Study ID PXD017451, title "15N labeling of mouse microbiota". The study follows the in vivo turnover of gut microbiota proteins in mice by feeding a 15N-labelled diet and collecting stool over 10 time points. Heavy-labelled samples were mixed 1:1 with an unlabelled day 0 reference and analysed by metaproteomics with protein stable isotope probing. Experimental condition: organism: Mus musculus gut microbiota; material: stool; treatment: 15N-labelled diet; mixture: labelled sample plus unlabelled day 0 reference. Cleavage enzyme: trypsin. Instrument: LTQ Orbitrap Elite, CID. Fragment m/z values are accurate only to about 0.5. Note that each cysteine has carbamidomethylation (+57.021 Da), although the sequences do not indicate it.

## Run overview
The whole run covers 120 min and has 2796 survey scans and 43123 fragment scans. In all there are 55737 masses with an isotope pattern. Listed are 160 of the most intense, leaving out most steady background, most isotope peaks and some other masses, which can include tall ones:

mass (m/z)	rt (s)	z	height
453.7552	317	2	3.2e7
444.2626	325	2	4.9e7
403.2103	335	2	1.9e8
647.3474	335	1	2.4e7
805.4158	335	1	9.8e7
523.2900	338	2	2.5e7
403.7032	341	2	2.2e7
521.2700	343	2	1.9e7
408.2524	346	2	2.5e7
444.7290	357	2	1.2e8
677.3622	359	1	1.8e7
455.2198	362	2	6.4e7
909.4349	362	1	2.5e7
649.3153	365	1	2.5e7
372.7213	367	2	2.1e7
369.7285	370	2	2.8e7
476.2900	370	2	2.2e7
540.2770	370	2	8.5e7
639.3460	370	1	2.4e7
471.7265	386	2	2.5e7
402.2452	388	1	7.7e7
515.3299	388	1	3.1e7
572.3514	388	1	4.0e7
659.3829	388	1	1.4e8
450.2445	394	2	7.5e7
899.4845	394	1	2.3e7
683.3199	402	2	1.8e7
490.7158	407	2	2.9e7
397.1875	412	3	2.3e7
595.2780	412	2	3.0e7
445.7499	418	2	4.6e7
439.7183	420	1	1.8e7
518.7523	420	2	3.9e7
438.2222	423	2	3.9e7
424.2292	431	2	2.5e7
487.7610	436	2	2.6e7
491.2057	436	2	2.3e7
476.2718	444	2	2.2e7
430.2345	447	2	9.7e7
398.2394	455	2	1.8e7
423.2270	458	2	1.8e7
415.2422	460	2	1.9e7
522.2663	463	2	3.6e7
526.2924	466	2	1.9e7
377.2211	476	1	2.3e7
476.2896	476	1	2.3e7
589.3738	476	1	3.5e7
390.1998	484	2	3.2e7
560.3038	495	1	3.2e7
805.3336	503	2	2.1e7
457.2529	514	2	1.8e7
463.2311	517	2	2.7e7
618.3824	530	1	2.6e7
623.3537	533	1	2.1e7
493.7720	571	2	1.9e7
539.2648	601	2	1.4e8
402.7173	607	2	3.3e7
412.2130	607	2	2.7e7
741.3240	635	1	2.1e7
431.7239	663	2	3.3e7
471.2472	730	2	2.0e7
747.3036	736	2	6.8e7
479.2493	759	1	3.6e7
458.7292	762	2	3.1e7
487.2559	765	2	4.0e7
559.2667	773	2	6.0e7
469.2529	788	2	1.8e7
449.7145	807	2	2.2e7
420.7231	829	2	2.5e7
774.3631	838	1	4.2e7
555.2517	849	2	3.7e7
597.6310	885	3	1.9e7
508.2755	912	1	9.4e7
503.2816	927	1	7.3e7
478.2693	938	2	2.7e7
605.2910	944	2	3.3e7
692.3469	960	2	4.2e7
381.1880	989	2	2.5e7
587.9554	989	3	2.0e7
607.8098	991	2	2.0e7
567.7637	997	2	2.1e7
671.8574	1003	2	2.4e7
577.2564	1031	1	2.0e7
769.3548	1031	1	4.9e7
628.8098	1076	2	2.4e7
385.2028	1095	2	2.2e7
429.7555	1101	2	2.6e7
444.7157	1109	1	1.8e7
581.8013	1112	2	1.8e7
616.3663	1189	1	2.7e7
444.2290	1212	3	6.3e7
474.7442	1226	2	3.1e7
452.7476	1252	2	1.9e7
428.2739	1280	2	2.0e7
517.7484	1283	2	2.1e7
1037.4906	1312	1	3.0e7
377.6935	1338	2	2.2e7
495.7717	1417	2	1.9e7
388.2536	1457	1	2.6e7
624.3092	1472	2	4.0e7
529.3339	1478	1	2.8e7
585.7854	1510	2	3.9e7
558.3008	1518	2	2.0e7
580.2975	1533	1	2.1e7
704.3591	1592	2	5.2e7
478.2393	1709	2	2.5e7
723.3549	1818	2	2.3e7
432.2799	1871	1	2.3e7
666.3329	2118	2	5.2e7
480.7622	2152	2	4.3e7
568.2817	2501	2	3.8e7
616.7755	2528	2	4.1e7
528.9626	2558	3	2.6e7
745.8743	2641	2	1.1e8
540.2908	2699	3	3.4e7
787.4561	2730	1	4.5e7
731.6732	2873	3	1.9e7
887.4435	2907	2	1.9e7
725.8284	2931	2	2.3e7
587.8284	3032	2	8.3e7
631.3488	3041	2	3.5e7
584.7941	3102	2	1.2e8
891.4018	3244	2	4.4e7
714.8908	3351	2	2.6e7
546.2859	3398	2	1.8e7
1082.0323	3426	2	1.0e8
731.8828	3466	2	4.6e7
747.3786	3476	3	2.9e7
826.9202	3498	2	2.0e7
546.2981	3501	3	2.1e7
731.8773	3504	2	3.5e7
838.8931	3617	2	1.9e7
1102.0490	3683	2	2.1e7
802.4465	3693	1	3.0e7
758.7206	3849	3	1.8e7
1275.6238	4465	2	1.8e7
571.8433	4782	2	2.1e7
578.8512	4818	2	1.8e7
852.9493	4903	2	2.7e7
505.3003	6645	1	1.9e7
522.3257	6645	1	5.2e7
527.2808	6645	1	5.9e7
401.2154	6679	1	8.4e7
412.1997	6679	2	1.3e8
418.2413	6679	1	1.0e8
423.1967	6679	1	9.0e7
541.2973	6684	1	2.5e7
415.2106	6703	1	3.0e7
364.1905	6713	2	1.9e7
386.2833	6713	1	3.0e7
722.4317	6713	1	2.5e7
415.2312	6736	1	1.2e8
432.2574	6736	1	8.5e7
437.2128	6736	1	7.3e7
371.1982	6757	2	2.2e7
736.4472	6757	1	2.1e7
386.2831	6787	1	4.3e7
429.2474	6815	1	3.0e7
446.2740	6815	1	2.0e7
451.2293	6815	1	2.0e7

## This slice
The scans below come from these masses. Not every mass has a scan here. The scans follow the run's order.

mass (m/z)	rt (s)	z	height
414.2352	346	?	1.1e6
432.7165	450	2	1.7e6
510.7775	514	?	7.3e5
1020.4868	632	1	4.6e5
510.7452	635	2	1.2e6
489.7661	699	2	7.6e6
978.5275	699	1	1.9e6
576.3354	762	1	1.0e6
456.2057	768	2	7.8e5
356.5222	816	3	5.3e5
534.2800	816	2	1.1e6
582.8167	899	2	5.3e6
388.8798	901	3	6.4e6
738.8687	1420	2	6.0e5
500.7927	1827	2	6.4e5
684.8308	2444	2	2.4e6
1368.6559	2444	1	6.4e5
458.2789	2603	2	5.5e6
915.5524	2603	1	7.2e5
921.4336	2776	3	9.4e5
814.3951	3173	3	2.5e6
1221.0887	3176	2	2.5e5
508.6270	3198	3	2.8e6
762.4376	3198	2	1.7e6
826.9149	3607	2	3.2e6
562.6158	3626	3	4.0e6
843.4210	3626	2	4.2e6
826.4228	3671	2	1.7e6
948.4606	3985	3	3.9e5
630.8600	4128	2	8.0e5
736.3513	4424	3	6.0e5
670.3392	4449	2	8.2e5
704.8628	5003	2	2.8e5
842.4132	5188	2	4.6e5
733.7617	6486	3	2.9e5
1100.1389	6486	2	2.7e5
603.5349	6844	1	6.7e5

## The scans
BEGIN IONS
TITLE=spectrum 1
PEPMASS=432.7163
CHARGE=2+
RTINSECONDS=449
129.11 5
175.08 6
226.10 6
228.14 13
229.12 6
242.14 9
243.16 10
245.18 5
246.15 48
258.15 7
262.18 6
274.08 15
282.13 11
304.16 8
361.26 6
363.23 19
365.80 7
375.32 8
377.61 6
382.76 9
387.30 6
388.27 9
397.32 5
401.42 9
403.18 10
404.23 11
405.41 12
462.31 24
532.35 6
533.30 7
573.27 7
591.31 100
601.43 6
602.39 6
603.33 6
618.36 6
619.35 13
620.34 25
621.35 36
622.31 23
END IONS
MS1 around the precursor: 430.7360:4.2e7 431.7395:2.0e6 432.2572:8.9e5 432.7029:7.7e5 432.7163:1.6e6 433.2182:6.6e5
Peak assignments:
- y1, 175.08
- y2, 262.18
- y3, 363.23
- y4, 462.31
- y5, 591.31
- b2, 274.08
- b3, 403.18
- b5, 603.33
- y2-NH3, 245.18
- y5-H2O, 573.27
- a2, 246.15
- a3, 375.32
Putative peptide: CIEVTSR
How sure: secure

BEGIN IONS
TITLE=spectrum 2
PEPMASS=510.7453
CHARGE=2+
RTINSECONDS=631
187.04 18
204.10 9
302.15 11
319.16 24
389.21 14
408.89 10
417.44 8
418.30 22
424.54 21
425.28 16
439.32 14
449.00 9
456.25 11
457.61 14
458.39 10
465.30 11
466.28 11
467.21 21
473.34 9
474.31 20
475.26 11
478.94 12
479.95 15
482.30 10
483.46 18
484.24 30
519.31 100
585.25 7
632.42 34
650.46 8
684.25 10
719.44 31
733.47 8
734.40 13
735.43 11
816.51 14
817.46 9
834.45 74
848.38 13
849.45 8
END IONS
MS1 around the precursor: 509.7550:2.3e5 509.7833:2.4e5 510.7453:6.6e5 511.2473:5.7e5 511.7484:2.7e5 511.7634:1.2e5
Peak assignments:
- y2, 204.10
- y3, 319.16
- y4, 418.30
- y5, 519.31
- y6, 632.42
- y7, 719.44
- y8, 834.45
- y9++, 482.30
- b2, 187.04
- b3, 302.15
- b4, 389.21
- b5-H2O, 484.24
- b6-H2O, 585.25
- a5, 474.31
Putative peptide: GEDSITVDGK
How sure: secure

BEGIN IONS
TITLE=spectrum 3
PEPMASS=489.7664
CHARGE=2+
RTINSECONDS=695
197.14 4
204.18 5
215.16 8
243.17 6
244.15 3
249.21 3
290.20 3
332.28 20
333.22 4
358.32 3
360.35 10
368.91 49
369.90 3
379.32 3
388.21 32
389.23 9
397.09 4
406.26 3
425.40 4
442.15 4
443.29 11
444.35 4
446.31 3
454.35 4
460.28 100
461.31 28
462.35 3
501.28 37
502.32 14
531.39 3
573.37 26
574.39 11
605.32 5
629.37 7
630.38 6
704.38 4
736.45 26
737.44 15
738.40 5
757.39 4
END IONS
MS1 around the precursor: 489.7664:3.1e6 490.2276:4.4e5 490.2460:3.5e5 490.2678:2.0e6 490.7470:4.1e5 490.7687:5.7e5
Peak assignments:
- y2, 204.18
- y3, 332.28
- y4, 460.28
- y5, 573.37
- y6, 736.45
- y6++, 368.91
- y7++, 425.40
- b2, 243.17
- b3, 406.26
- y4-NH3, 443.29
- b3-H2O, 388.21
- b4-H2O, 501.28
- b5-H2O, 629.37
- b6-H2O, 757.39
- a2, 215.16
- b3-H2O 13C, 389.23
- y4-NH3 13C, 444.35
- y4 13C, 461.31
- b4-H2O 13C, 502.32
- y5 13C, 574.39
- y6 13C, 737.44
Putative peptide: EIYIQQGK
How sure: secure

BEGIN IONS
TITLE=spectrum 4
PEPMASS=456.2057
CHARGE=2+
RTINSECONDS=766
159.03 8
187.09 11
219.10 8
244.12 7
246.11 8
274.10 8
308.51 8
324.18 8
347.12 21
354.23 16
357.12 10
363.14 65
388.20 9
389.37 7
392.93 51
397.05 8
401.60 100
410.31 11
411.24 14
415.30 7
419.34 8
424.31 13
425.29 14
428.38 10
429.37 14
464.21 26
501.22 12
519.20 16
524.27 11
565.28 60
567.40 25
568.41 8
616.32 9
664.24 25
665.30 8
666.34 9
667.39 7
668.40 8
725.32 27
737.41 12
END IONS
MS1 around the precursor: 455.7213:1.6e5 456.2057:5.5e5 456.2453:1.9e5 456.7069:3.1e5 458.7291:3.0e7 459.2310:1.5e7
Peak assignments:
- y2, 246.11
- y4, 464.21
- y5, 565.28
- y6, 725.32
- y6++, 363.14
- b2, 187.09
- b3, 347.12
- b5, 519.20
- b6, 666.34
- b7, 737.41
- y5-H2O++, 274.10
- b5-H2O, 501.22
- a2, 159.03
Putative peptide: DACTAFAR
How sure: secure

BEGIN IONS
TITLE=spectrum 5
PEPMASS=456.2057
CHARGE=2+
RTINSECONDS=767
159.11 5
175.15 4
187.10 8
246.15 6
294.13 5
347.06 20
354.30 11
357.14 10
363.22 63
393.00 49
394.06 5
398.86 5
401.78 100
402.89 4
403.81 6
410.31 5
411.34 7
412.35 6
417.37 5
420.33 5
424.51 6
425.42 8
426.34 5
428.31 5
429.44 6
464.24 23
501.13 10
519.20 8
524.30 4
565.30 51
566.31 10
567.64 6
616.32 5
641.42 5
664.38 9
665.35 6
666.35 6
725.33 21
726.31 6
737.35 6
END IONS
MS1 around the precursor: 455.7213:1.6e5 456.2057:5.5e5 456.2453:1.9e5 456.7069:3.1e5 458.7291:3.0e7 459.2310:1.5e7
Same precursor as scan 4 and at about the same time. Recurring here: scan 4's b3, b5, b7, y2, y4, y5, y6 and y6++.
Peak assignments:
- y1, 175.15
- y2, 246.15
- y4, 464.24
- y5, 565.30
- y6, 725.33
- y6++, 363.22
- y7++, 398.86
- b2, 187.10
- b3, 347.06
- b5, 519.20
- b7, 737.35
- y6-H2O++, 354.30
- b5-H2O, 501.13
- a2, 159.11
- y5 13C, 566.31
- y6 13C, 726.31
Putative peptide: DACTAFAR
How sure: secure

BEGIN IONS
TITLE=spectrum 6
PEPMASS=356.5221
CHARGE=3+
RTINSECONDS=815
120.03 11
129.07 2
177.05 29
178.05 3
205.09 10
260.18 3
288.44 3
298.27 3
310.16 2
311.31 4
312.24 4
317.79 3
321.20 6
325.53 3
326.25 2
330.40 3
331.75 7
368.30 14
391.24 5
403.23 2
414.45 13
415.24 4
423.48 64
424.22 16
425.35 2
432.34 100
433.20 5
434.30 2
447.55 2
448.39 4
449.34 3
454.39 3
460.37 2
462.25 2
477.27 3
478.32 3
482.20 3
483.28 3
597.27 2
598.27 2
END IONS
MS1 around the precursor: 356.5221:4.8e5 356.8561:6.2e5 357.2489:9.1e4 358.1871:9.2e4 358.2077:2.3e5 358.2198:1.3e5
Peak assignments:
- y3, 391.24
- y4++, 260.18
- y5++, 317.79
- y6++, 368.30
- y7++, 432.34
- b2, 205.09
- y7-H2O++, 423.48
- a2, 177.05
- immonium F, 120.03
Putative peptide: GFQTDKPFK
How sure: secure

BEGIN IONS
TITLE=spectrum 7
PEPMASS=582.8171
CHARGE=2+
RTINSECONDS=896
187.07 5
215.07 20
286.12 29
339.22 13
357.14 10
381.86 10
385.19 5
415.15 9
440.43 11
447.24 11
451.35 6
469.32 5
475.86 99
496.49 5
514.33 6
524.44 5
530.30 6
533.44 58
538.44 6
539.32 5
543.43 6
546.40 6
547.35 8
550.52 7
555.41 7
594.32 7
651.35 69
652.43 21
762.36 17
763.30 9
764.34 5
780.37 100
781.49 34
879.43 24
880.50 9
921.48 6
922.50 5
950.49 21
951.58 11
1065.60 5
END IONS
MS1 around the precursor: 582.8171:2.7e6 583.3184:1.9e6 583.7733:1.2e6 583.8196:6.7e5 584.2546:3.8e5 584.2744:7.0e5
Peak assignments:
- y4, 447.24
- y5, 594.32
- y6, 651.35
- y7, 780.37
- y8, 879.43
- y8++, 440.43
- y9, 950.49
- y9++, 475.86
- y10, 1065.60
- y10++, 533.44
- b2, 215.07
- b3, 286.12
- b4, 385.19
- b5, 514.33
- y7-H2O, 762.36
- y7-H2O++, 381.86
- y10-H2O++, 524.44
- a2, 187.07
- a4, 357.14
- y6 13C, 652.43
- y7-H2O 13C, 763.30
- y7 13C, 781.49
- y8 13C, 880.50
- y9 13C, 951.58
Putative peptide: VDAVEGFATKK
How sure: secure

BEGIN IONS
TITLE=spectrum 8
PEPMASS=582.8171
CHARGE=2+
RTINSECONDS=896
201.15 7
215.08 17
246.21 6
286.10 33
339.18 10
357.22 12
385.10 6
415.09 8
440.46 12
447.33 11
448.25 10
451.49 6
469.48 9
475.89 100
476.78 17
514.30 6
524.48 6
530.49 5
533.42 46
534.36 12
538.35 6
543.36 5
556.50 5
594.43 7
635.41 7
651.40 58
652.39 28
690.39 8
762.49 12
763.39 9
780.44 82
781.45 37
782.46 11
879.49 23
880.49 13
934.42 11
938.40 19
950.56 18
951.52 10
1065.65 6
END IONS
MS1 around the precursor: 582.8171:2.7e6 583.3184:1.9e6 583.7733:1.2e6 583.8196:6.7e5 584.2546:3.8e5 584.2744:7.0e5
Same precursor as scan 7 and at about the same time. Recurring here: that scan's y6, y7, y8, y8++, y9, y9++, y10 and y10++.
Peak assignments:
- y4, 447.33
- y5, 594.43
- y6, 651.40
- y7, 780.44
- y8, 879.49
- y8++, 440.46
- y9, 950.56
- y9++, 475.89
- y10, 1065.65
- y10++, 533.42
- b2, 215.08
- b3, 286.10
- b4, 385.10
- b5, 514.30
- y7-H2O, 762.49
- y10-H2O++, 524.48
- a4, 357.22
- a6, 543.36
- a7, 690.39
- y6 13C, 652.39
- y7 13C, 781.45
- y8 13C, 880.49
- y9 13C, 951.52
Putative peptide: VDAVEGFATKK
How sure: secure

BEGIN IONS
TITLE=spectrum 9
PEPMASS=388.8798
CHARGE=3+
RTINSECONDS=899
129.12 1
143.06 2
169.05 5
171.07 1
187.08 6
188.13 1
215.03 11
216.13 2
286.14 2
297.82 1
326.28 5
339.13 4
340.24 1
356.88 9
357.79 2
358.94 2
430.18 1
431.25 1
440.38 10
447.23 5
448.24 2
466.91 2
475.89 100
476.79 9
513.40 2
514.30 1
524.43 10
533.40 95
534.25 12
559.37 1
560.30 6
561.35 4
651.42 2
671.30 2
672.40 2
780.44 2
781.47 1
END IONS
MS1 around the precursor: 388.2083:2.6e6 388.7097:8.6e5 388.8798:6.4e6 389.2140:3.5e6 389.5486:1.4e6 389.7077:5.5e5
Same neutral mass as scan 7, in a different charge state and at about the same time. The peaks in common include scan 7's b2, b3, y4, y6, y7, y8++, y9++ and y10++.
Peak assignments:
- y4, 447.23
- y6, 651.42
- y6++, 326.28
- y7, 780.44
- y8++, 440.38
- y9++, 475.89
- y10++, 533.40
- b2, 215.03
- b3, 286.14
- y10-H2O++, 524.43
- a2, 187.08
- y7 13C, 781.47
Putative peptide: VDAVEGFATKK
How sure: secure

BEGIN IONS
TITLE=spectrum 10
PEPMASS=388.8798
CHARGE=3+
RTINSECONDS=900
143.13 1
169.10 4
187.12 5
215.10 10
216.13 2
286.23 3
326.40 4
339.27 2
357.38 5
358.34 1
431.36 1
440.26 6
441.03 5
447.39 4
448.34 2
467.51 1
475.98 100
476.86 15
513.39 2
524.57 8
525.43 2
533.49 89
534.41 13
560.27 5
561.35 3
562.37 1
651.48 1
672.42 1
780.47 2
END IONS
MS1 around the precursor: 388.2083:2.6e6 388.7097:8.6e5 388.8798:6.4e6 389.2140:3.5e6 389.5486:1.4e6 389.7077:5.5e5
The same precursor as scan 9 and at about the same time. Recurring here: that scan's b3, y4, y6, y6++, y7, y8++, y9++ and y10++.
Peak assignments:
- y4, 447.39
- y6, 651.48
- y6++, 326.40
- y7, 780.47
- y8++, 440.26
- y9++, 475.98
- y10++, 533.49
- b2, 215.10
- b3, 286.23
- a2, 187.12
- a4, 357.38
Putative peptide: VDAVEGFATKK
How sure: secure

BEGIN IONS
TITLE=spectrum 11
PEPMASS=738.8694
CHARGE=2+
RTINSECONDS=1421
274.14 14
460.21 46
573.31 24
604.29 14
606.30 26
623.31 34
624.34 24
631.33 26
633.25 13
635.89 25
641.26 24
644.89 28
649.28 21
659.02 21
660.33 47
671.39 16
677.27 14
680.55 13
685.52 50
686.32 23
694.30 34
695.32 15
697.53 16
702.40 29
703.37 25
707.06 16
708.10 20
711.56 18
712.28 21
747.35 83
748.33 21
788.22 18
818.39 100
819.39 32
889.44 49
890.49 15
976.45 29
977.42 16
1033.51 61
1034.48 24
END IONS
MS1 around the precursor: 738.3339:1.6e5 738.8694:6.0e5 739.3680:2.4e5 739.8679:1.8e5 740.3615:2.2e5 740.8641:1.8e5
Peak assignments:
- y2, 274.14
- y4, 460.21
- y5, 573.31
- y6, 660.33
- y7, 747.35
- y8, 818.39
- y9, 889.44
- y10, 976.45
- y11, 1033.51
- b8-H2O, 641.26
- b9-H2O, 712.28
- y7 13C, 748.33
- y8 13C, 819.39
- y9 13C, 890.49
- y10 13C, 977.42
- y11 13C, 1034.48
Putative peptide: VADGTGSAASSIGEVR
How sure: secure

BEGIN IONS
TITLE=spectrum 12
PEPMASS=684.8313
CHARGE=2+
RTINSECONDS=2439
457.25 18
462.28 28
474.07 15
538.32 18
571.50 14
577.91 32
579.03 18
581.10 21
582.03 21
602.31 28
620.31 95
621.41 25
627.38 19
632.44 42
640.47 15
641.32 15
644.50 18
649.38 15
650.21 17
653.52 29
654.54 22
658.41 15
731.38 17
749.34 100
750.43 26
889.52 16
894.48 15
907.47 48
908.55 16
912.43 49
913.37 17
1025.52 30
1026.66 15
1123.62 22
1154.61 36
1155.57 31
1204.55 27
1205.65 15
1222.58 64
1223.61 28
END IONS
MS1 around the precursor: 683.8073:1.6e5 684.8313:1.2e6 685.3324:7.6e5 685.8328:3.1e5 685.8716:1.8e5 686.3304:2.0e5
Peak assignments:
- y4, 462.28
- y7, 749.34
- y8, 912.43
- y9, 1025.52
- y10, 1154.61
- b4, 457.25
- b8, 907.47
- b10, 1123.62
- b11, 1222.58
- b8-H2O, 889.52
- b11-H2O, 1204.55
- b5-H2O or y6-H2O, 602.31
- y6 or b5, 620.31
- b6-H2O or y7-H2O, 731.38
- y7 13C, 750.43
- b8 13C, 908.55
- y8 13C, 913.37
- y9 13C, 1026.66
- y10 13C, 1155.57
- b11-H2O 13C, 1205.65
- b11 13C, 1223.61
Putative peptide: ITEIYEGTSEVQ
How sure: secure

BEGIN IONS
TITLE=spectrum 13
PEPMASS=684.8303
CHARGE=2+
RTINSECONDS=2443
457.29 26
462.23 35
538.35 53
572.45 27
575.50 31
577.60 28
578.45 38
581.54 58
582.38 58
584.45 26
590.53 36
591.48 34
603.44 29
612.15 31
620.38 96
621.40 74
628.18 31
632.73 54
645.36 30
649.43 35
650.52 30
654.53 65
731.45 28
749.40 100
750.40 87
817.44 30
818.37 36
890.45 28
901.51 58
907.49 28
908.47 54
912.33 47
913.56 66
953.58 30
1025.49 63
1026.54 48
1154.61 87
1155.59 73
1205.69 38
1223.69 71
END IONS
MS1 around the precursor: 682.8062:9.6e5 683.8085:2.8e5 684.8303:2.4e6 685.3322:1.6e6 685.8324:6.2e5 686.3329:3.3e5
The same precursor as scan 12 and at about the same time. Shared peaks include scan 12's b4, b8, y4, y7, y8, y9 and y10.
Peak assignments:
- y4, 462.23
- y7, 749.40
- y8, 912.33
- y9, 1025.49
- y10, 1154.61
- b4, 457.29
- b8, 907.49
- b6-H2O, 731.45
- b8-NH3, 890.45
- b5 or y6, 620.38
- y9 13C, 1026.54
- y10 13C, 1155.59
Putative peptide: ITEIYEGTSEVQ
How sure: secure

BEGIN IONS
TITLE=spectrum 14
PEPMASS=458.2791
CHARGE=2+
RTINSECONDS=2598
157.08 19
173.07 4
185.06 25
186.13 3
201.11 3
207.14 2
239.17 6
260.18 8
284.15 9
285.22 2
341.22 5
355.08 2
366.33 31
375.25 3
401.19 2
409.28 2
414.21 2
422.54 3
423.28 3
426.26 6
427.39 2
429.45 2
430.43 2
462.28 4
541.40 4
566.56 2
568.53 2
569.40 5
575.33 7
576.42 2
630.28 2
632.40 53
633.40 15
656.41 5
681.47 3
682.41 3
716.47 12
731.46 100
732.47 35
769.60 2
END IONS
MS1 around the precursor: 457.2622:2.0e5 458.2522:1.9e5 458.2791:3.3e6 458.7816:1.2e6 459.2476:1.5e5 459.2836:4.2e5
Peak assignments:
- y2, 260.18
- y3, 375.25
- y4, 462.28
- y5, 575.33
- y6, 632.40
- y7, 731.46
- y7++, 366.33
- b2, 185.06
- b3, 284.15
- b4, 341.22
- b6, 541.40
- b7, 656.41
- b8, 769.60
- a2, 157.08
- y5 13C, 576.42
- y6 13C, 633.40
- y7 13C, 732.47
Putative peptide: AIVGLSDLK
How sure: secure

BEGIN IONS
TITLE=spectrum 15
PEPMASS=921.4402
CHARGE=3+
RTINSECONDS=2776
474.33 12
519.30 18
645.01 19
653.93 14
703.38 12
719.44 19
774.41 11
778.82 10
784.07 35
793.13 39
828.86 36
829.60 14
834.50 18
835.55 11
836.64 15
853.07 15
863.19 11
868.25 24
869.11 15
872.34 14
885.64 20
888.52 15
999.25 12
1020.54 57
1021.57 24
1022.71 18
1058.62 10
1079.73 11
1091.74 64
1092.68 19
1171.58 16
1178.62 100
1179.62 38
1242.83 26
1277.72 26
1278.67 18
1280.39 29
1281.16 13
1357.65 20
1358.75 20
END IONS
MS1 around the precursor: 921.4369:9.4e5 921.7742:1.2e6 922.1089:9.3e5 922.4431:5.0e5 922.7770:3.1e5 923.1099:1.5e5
Relative to scan 2, this peptide measures about 1741.82 Da heavier. Shared peaks include scan 2's y5, y7 and y8.
Peak assignments:
- y5, 519.30
- y7, 719.44
- y8, 834.50
- y10, 1020.54
- y12, 1178.62
- y13, 1277.72
- y14++, 703.38
- y17++, 853.07
- y19++, 999.25
- y21++, 1091.74
- y24++, 1242.83
- y24+++, 828.86
- b9, 1058.62
- b10, 1171.58
- b12, 1357.65
- b14++, 793.13
- b15++, 836.64
- b16++, 872.34
- b24++, 1280.39
- b14-H2O++, 784.07
- b16-H2O++, 863.19
- y8 13C, 835.55
- y10 13C, 1021.57
- y12 13C, 1179.62
- y13 13C, 1278.67
- b12 13C, 1358.75
Putative peptide: YDSSQGKYELADKVSAGEDSITVDGK
How sure: secure

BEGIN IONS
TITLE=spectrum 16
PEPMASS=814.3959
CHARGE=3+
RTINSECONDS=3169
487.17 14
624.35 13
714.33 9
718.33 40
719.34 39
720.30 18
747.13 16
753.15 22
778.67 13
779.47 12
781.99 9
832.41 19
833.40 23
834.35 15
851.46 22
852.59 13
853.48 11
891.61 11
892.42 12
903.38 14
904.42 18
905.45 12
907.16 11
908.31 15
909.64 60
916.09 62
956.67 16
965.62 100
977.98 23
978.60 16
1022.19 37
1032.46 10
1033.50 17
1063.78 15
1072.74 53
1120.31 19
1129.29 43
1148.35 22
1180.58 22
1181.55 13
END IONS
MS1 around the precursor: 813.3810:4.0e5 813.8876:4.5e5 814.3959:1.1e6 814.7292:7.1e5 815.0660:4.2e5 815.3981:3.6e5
Peak assignments:
- y5, 487.17
- y6, 624.35
- y8, 851.46
- y16++, 916.09
- y17++, 965.62
- y18++, 1022.19
- y19++, 1072.74
- y20++, 1129.29
- y20+++, 753.15
- b13++, 714.33
- b16++, 909.64
- b17++, 977.98
- b21++, 1148.35
- y8-H2O, 833.40
- y8-H2O 13C, 834.35
- y8 13C, 852.59
Putative peptide: AILTLVNNDDRDSYNLHPGDAQ
How sure: secure

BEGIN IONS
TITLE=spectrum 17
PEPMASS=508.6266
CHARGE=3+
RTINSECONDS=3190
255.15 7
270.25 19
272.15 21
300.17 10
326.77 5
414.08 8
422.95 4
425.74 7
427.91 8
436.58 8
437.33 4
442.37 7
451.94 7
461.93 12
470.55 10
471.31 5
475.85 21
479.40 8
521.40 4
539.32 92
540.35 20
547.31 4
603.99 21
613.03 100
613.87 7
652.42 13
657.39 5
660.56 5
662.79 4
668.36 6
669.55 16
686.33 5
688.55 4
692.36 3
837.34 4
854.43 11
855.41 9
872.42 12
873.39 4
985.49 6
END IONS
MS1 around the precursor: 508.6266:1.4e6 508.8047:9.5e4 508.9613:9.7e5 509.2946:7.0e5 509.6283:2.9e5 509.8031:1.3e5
Peak assignments:
- y4, 442.37
- y5, 539.32
- y5++, 270.25
- y6, 652.42
- y6++, 326.77
- y8++, 425.74
- y10++, 547.31
- y11++, 613.03
- y12++, 669.55
- b2, 300.17
- b7, 872.42
- b7++, 436.58
- b8, 985.49
- y5-H2O, 521.40
- y11-H2O++, 603.99
- b5-NH3, 657.39
- b7-H2O, 854.43
- b7-H2O++, 427.91
- a2, 272.15
- y5 13C, 540.35
- b7 13C, 873.39
Putative peptide: WIMKDPTIPPVVK
How sure: secure

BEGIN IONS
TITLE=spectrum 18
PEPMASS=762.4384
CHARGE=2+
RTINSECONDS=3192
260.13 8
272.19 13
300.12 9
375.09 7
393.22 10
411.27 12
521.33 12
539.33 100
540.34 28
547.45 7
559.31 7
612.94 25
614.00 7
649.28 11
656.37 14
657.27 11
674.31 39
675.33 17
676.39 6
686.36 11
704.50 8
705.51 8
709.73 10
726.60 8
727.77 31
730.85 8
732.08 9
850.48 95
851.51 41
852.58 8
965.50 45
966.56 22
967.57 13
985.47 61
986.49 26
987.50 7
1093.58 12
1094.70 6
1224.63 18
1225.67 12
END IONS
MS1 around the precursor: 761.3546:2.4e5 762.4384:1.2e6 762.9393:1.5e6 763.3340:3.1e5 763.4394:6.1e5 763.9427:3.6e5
Same neutral mass as scan 17, at another charge and at about the same time. Shared peaks include that scan's b2, b8, y5, y10++ and y11++.
Peak assignments:
- y5, 539.33
- y8, 850.48
- y9, 965.50
- y10, 1093.58
- y10++, 547.45
- y11, 1224.63
- y11++, 612.94
- b2, 300.12
- b4, 559.31
- b5, 674.31
- b8, 985.47
- y5-H2O, 521.33
- b5-H2O, 656.37
- a2, 272.19
- y5 13C, 540.34
- b5 13C, 675.33
- y8 13C, 851.51
- y9 13C, 966.56
- b8 13C, 986.49
- y10 13C, 1094.70
- y11 13C, 1225.67
Putative peptide: WIMKDPTIPPVVK
How sure: probable

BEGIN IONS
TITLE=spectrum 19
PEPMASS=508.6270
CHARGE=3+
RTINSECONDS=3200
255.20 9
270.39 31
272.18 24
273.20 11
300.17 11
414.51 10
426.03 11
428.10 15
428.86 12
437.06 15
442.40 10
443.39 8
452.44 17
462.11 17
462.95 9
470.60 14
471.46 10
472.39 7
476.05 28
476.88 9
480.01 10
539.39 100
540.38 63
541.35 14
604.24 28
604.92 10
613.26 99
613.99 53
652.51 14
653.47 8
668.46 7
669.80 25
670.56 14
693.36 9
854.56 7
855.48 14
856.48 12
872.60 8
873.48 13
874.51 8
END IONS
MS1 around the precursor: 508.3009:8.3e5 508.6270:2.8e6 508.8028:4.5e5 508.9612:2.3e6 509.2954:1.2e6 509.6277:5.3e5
Same precursor as scan 17 and at about the same time. The peaks in common include that scan's b7++, y4, y5, y5++, y6, y8++, y11++ and y12++.
Peak assignments:
- y4, 442.40
- y5, 539.39
- y5++, 270.39
- y6, 652.51
- y8++, 426.03
- y11++, 613.26
- y12++, 669.80
- b2, 300.17
- b7, 872.60
- b7++, 437.06
- b7-H2O, 854.56
- a2, 272.18
Putative peptide: WIMKDPTIPPVVK
How sure: secure

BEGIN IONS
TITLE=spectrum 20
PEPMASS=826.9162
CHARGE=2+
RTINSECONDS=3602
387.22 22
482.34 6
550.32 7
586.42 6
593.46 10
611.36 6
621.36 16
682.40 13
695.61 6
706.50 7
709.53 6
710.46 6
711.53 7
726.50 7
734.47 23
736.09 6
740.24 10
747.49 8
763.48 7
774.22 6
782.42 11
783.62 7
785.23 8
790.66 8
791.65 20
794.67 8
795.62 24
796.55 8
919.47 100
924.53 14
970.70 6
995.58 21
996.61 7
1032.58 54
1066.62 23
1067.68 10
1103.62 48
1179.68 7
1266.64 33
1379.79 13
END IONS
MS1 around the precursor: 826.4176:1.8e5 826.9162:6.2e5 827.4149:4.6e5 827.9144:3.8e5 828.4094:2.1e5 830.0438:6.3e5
Peak assignments:
- y7, 747.49
- y9, 919.47
- y10, 1032.58
- y11, 1103.62
- y12, 1266.64
- y13, 1379.79
- b3, 387.22
- b4, 550.32
- b5, 621.36
- b6, 734.47
- a5, 593.46
- a6, 706.50
Putative peptide: CLLYALN(+0.98)GGVDEVTK
How sure: probable

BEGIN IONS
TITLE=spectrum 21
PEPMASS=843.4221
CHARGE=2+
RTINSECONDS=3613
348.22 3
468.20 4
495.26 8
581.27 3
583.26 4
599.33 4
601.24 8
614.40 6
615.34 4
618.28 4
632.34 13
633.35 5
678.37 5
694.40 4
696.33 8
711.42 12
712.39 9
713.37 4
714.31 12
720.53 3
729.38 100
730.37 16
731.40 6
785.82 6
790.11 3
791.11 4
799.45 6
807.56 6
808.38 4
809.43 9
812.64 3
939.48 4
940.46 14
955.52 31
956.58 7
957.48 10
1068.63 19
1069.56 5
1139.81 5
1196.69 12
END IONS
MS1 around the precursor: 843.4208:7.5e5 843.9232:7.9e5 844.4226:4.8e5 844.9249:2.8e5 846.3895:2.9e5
Peak assignments:
- y3, 348.22
- y4, 495.26
- y5, 632.34
- y6, 729.38
- y8, 955.52
- y9, 1068.63
- y10, 1139.81
- y11, 1196.69
- y13++, 720.53
- y14++, 785.82
- b6, 618.28
- b9, 957.48
- y5-H2O, 614.40
- b6-NH3, 601.24
- b7-NH3, 714.31
- b9-H2O, 939.48
- b9-NH3, 940.46
- y6-H2O or y13-H2O++, 711.42
- y5 13C, 633.35
- y6 13C, 730.37
- y8 13C, 956.58
- y9 13C, 1069.56
Putative peptide: DMNEGALLLPHFNSK
How sure: secure

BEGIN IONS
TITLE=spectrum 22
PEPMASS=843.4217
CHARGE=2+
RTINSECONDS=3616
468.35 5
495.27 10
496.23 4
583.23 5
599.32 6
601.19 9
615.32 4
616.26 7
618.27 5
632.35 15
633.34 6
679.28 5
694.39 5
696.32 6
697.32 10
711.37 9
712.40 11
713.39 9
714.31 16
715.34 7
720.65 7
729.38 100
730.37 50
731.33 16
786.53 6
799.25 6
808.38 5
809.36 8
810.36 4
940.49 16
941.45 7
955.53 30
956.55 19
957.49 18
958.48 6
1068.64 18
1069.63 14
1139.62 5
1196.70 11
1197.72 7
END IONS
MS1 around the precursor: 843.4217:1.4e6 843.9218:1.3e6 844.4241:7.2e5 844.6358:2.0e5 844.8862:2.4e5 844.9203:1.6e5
The same precursor as scan 21 and at about the same time. Shared peaks include scan 21's b9, y4, y5, y6, y8, y9, y10 and y11.
Peak assignments:
- y4, 495.27
- y5, 632.35
- y6, 729.38
- y8, 955.53
- y9, 1068.64
- y10, 1139.62
- y11, 1196.70
- b6, 618.27
- b7, 731.33
- b9, 957.49
- y5-NH3, 615.32
- y6-NH3, 712.40
- b6-NH3, 601.19
- b7-NH3, 714.31
- b9-NH3, 940.49
- y6-H2O or y13-H2O++, 711.37
- y4 13C, 496.23
- y5 13C, 633.34
- b7-NH3 13C, 715.34
- y6 13C, 730.37
- b9-NH3 13C, 941.45
- y8 13C, 956.55
- b9 13C, 958.48
- y9 13C, 1069.63
- y11 13C, 1197.72
Putative peptide: DMNEGALLLPHFNSK
How sure: secure

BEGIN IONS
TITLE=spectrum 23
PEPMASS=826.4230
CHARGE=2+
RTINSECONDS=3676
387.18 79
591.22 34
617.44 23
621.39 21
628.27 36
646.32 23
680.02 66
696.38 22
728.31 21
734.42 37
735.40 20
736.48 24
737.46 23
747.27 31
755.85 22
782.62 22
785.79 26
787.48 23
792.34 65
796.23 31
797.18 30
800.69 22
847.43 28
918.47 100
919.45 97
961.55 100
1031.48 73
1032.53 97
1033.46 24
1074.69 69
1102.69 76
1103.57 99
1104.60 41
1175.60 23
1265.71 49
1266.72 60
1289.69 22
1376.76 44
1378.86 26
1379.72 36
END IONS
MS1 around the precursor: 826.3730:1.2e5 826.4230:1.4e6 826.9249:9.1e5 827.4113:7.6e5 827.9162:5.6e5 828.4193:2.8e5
Against scan 20, this peptide measures about 0.99 Da lighter. Recurring here: that scan's b3, b5, b6 and y7.
Peak assignments:
- y5, 591.22
- y7, 747.27
- y9, 918.47
- y10, 1031.48
- y11, 1102.69
- y12, 1265.71
- y13, 1378.86
- b3, 387.18
- b5, 621.39
- b6, 734.42
- y8-NH3, 787.48
- b6 13C, 735.40
Putative peptide: CLLYALNGGVDEVTK
How sure: secure

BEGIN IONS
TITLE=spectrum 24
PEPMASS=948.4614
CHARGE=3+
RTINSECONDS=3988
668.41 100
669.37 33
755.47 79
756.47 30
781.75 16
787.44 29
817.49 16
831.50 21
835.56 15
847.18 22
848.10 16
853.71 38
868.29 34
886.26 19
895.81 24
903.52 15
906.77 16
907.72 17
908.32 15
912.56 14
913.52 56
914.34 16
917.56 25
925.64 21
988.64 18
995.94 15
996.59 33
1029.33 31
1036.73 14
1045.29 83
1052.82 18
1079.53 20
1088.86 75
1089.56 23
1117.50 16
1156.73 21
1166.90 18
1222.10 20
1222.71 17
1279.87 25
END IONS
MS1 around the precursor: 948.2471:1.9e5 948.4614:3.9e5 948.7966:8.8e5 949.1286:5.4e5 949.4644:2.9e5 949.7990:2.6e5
Peak assignments:
- y6, 668.41
- y7, 755.47
- y8, 868.29
- y9, 925.64
- y10, 996.59
- y19++, 995.94
- y20++, 1052.82
- y21++, 1117.50
- y22++, 1166.90
- y24++, 1279.87
- b10, 1156.73
- b19++, 988.64
- b20++, 1045.29
- b21++, 1088.86
- b8-H2O or y17-H2O++, 835.56
- y24+++ or b8, 853.71
- b24++ or y23-H2O++, 1222.10
- y6 13C, 669.37
- y7 13C, 756.47
Putative peptide: GLDPEVELFRGESSDTDAGLSPGIEPR
How sure: probable

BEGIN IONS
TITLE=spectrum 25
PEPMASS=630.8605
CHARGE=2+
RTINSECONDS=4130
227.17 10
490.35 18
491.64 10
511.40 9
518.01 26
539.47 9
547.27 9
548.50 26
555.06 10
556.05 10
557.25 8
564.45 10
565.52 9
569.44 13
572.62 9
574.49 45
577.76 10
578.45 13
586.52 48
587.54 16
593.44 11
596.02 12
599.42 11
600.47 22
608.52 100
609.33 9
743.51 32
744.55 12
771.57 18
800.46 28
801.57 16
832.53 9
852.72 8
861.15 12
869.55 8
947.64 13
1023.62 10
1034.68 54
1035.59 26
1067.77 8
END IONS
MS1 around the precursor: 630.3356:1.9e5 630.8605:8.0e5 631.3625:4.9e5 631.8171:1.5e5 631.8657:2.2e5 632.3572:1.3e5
Peak assignments:
- y4, 490.35
- y6, 743.51
- y7, 800.46
- y8, 947.64
- y9, 1034.68
- y9++, 518.01
- y10++, 574.49
- b2, 227.17
- b7, 771.57
- b10++, 548.50
- y6 13C, 744.55
- y7 13C, 801.57
- y9 13C, 1035.59
Putative peptide: IISFGPRPLNF
How sure: secure

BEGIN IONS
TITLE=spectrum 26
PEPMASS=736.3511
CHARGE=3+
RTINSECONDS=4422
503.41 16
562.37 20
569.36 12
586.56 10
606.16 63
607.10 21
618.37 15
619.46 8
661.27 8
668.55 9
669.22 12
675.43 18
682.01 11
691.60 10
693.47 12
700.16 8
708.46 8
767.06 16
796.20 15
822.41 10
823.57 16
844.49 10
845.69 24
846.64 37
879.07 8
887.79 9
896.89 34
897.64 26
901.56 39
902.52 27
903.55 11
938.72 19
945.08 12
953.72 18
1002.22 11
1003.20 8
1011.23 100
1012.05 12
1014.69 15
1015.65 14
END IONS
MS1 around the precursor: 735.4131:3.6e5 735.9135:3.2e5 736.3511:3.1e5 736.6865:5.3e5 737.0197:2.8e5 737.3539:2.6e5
Peak assignments:
- y5, 562.37
- y6, 675.43
- y7, 822.41
- y12++, 682.01
- y14++, 796.20
- y15++, 846.64
- y16++, 896.89
- y17++, 953.72
- y18++, 1011.23
- b13++, 693.47
- b14++, 767.06
- b15++, 823.57
- b16++, 887.79
Putative peptide: SVDLTTDLHSMGQFIQDGSR
How sure: secure

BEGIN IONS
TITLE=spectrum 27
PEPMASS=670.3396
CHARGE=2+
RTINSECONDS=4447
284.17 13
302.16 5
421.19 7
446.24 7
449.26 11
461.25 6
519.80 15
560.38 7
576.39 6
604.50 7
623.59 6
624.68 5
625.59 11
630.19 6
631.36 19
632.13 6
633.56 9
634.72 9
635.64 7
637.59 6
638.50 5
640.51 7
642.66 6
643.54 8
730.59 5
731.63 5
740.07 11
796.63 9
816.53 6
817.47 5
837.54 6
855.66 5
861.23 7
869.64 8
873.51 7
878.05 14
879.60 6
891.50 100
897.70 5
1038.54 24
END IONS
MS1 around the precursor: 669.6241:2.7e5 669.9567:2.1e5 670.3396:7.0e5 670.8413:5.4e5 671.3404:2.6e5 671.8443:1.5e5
Peak assignments:
- y4, 461.25
- y5, 560.38
- y8, 891.50
- y8++, 446.24
- y9, 1038.54
- y9++, 519.80
- y10++, 576.39
- b3, 302.16
- b4, 449.26
- b6, 633.56
- b8, 879.60
- y8-H2O, 873.51
- b3-H2O, 284.17
Putative peptide: STIFPSFVGHTF
How sure: secure

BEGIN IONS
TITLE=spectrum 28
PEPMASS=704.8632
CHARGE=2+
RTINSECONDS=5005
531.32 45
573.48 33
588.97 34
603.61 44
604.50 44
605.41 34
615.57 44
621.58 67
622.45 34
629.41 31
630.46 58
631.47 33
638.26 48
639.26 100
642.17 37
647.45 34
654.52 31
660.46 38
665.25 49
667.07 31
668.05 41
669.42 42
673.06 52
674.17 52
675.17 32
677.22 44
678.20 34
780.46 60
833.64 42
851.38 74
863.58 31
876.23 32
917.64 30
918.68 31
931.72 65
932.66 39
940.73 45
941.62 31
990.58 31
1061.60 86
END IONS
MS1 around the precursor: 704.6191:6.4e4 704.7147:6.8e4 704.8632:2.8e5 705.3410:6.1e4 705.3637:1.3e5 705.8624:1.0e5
Peak assignments:
- y5, 665.25
- y6, 780.46
- y7, 851.38
- y9, 1061.60
- y10++, 588.97
- b6, 629.41
Putative peptide: MTDPIADYLTRL
How sure: secure

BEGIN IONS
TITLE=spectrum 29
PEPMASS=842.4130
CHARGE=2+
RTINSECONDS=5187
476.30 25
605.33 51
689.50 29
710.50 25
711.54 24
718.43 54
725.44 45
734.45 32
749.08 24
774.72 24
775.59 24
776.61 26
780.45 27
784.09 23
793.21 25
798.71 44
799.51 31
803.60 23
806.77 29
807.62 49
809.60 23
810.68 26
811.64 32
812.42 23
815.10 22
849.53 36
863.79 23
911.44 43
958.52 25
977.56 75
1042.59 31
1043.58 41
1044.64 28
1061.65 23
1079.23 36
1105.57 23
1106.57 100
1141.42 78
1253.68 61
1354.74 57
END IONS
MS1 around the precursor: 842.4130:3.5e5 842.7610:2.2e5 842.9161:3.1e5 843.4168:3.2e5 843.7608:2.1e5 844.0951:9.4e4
Peak assignments:
- y4, 476.30
- y5, 605.33
- y6, 718.43
- y7, 849.53
- y8, 977.56
- y9, 1106.57
- y10, 1253.68
- y11, 1354.74
- y12++, 734.45
- b6-H2O, 689.50
Putative peptide: SELTFEQMLEESIK
How sure: uncertain
Alternative assignments: SELTFEQMLEESLK (uncertain)
I/L variants: identical fragment masses.

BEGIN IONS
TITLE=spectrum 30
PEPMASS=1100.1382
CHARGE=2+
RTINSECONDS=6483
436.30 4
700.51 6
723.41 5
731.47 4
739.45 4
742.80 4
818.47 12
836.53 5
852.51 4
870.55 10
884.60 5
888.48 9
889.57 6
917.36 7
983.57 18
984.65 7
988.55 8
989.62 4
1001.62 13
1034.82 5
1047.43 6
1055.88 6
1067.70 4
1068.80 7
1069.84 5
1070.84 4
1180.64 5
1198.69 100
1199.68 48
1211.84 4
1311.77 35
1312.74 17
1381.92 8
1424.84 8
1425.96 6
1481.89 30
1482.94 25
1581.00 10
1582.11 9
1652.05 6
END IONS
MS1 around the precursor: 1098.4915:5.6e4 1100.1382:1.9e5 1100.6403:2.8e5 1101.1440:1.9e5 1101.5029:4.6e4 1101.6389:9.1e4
Peak assignments:
- y7, 731.47
- y8, 818.47
- y10, 988.55
- y12, 1198.69
- y13, 1311.77
- y14, 1424.84
- y15, 1481.89
- y16, 1581.00
- y17, 1652.05
- b9, 888.48
- b10, 1001.62
- b12, 1211.84
- b14, 1381.92
- y12-H2O, 1180.64
- b7-H2O, 700.51
- b9-H2O, 870.55
- b10-H2O, 983.57
- b9 13C, 889.57
- b10-H2O 13C, 984.65
- y10 13C, 989.62
- y12 13C, 1199.68
- y13 13C, 1312.74
- y14 13C, 1425.96
- y15 13C, 1482.94
- y16 13C, 1582.11
Putative peptide: FSVLTAVGLLPIAVSGADIDKL
How sure: secure

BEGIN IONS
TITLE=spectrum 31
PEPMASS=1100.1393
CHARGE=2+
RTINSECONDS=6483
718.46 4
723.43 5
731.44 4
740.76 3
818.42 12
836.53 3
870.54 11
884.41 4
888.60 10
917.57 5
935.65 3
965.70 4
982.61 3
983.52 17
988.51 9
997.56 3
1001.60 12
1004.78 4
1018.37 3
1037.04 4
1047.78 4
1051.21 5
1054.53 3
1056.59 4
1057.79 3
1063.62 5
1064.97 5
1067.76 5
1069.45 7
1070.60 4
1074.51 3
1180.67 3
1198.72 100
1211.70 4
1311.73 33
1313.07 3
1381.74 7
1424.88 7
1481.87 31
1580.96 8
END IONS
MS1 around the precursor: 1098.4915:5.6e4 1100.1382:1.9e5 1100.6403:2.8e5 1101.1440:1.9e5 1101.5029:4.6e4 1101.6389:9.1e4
The same precursor as scan 30 and at about the same time. The peaks in common include that scan's y7, y8, y10, y12, y13, y14, y15 and y16.
Peak assignments:
- y7, 731.44
- y8, 818.42
- y9, 917.57
- y10, 988.51
- y12, 1198.72
- y13, 1311.73
- y14, 1424.88
- y15, 1481.87
- y16, 1580.96
- b7, 718.46
- b9, 888.60
- b10, 1001.60
- b12, 1211.70
- b14, 1381.74
- y12-H2O, 1180.67
- b9-H2O, 870.54
- b10-H2O, 983.52
Putative peptide: FSVLTAVGLLPIAVSGADIDKL
How sure: probable

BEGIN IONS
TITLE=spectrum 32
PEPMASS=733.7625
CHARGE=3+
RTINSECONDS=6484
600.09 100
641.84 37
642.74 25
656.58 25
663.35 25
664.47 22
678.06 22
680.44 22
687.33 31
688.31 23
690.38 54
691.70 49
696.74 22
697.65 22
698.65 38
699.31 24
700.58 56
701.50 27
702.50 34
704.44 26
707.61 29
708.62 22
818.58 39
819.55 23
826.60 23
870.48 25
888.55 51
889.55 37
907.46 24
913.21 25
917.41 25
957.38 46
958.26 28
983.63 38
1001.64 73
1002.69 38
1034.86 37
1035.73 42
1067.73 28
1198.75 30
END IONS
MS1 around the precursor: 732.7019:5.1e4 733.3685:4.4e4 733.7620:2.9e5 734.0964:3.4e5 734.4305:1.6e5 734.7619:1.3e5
The same neutral mass as scan 31, at another charge and at about the same time. Shared peaks include scan 31's b9, b10, y8, y9 and y12.
Peak assignments:
- y8, 818.58
- y9, 917.41
- y12, 1198.75
- y12++, 600.09
- y13++, 656.58
- y17++, 826.60
- b9, 888.55
- b10, 1001.64
- b13++, 641.84
- b14++, 691.70
- b19++, 913.21
- b21++, 1034.86
- b9-H2O, 870.48
- y8 13C, 819.55
- b9 13C, 889.55
- b10 13C, 1002.69
Putative peptide: FSVLTAVGLLPIAVSGADIDKL
How sure: probable

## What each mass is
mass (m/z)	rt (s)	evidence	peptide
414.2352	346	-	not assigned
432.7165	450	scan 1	CIEVTSR
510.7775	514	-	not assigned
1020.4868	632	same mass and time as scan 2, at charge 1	GEDSITVDGK
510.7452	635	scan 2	GEDSITVDGK
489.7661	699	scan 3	EIYIQQGK
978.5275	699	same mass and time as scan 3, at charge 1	EIYIQQGK
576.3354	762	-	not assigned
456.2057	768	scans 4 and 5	DACTAFAR
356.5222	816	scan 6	GFQTDKPFK
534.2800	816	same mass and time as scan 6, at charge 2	GFQTDKPFK
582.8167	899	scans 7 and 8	VDAVEGFATKK
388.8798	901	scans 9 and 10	VDAVEGFATKK
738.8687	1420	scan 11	VADGTGSAASSIGEVR
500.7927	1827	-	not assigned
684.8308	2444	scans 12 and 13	ITEIYEGTSEVQ
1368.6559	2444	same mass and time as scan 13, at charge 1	ITEIYEGTSEVQ
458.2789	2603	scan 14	AIVGLSDLK
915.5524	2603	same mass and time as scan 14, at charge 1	AIVGLSDLK
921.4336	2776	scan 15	YDSSQGKYELADKVSAGEDSITVDGK
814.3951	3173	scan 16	AILTLVNNDDRDSYNLHPGDAQ
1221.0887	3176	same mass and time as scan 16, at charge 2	AILTLVNNDDRDSYNLHPGDAQ
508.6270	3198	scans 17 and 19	WIMKDPTIPPVVK
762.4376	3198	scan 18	WIMKDPTIPPVVK
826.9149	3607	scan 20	CLLYALN(+0.98)GGVDEVTK
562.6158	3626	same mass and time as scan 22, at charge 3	DMNEGALLLPHFNSK
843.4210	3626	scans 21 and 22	DMNEGALLLPHFNSK
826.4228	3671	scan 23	CLLYALNGGVDEVTK
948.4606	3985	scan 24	GLDPEVELFRGESSDTDAGLSPGIEPR
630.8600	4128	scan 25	IISFGPRPLNF
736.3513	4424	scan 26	SVDLTTDLHSMGQFIQDGSR
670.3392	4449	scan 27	STIFPSFVGHTF
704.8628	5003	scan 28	MTDPIADYLTRL
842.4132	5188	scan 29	SELTFEQMLEESIK (I or L uncertain)
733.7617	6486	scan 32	FSVLTAVGLLPIAVSGADIDKL
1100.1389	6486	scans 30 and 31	FSVLTAVGLLPIAVSGADIDKL
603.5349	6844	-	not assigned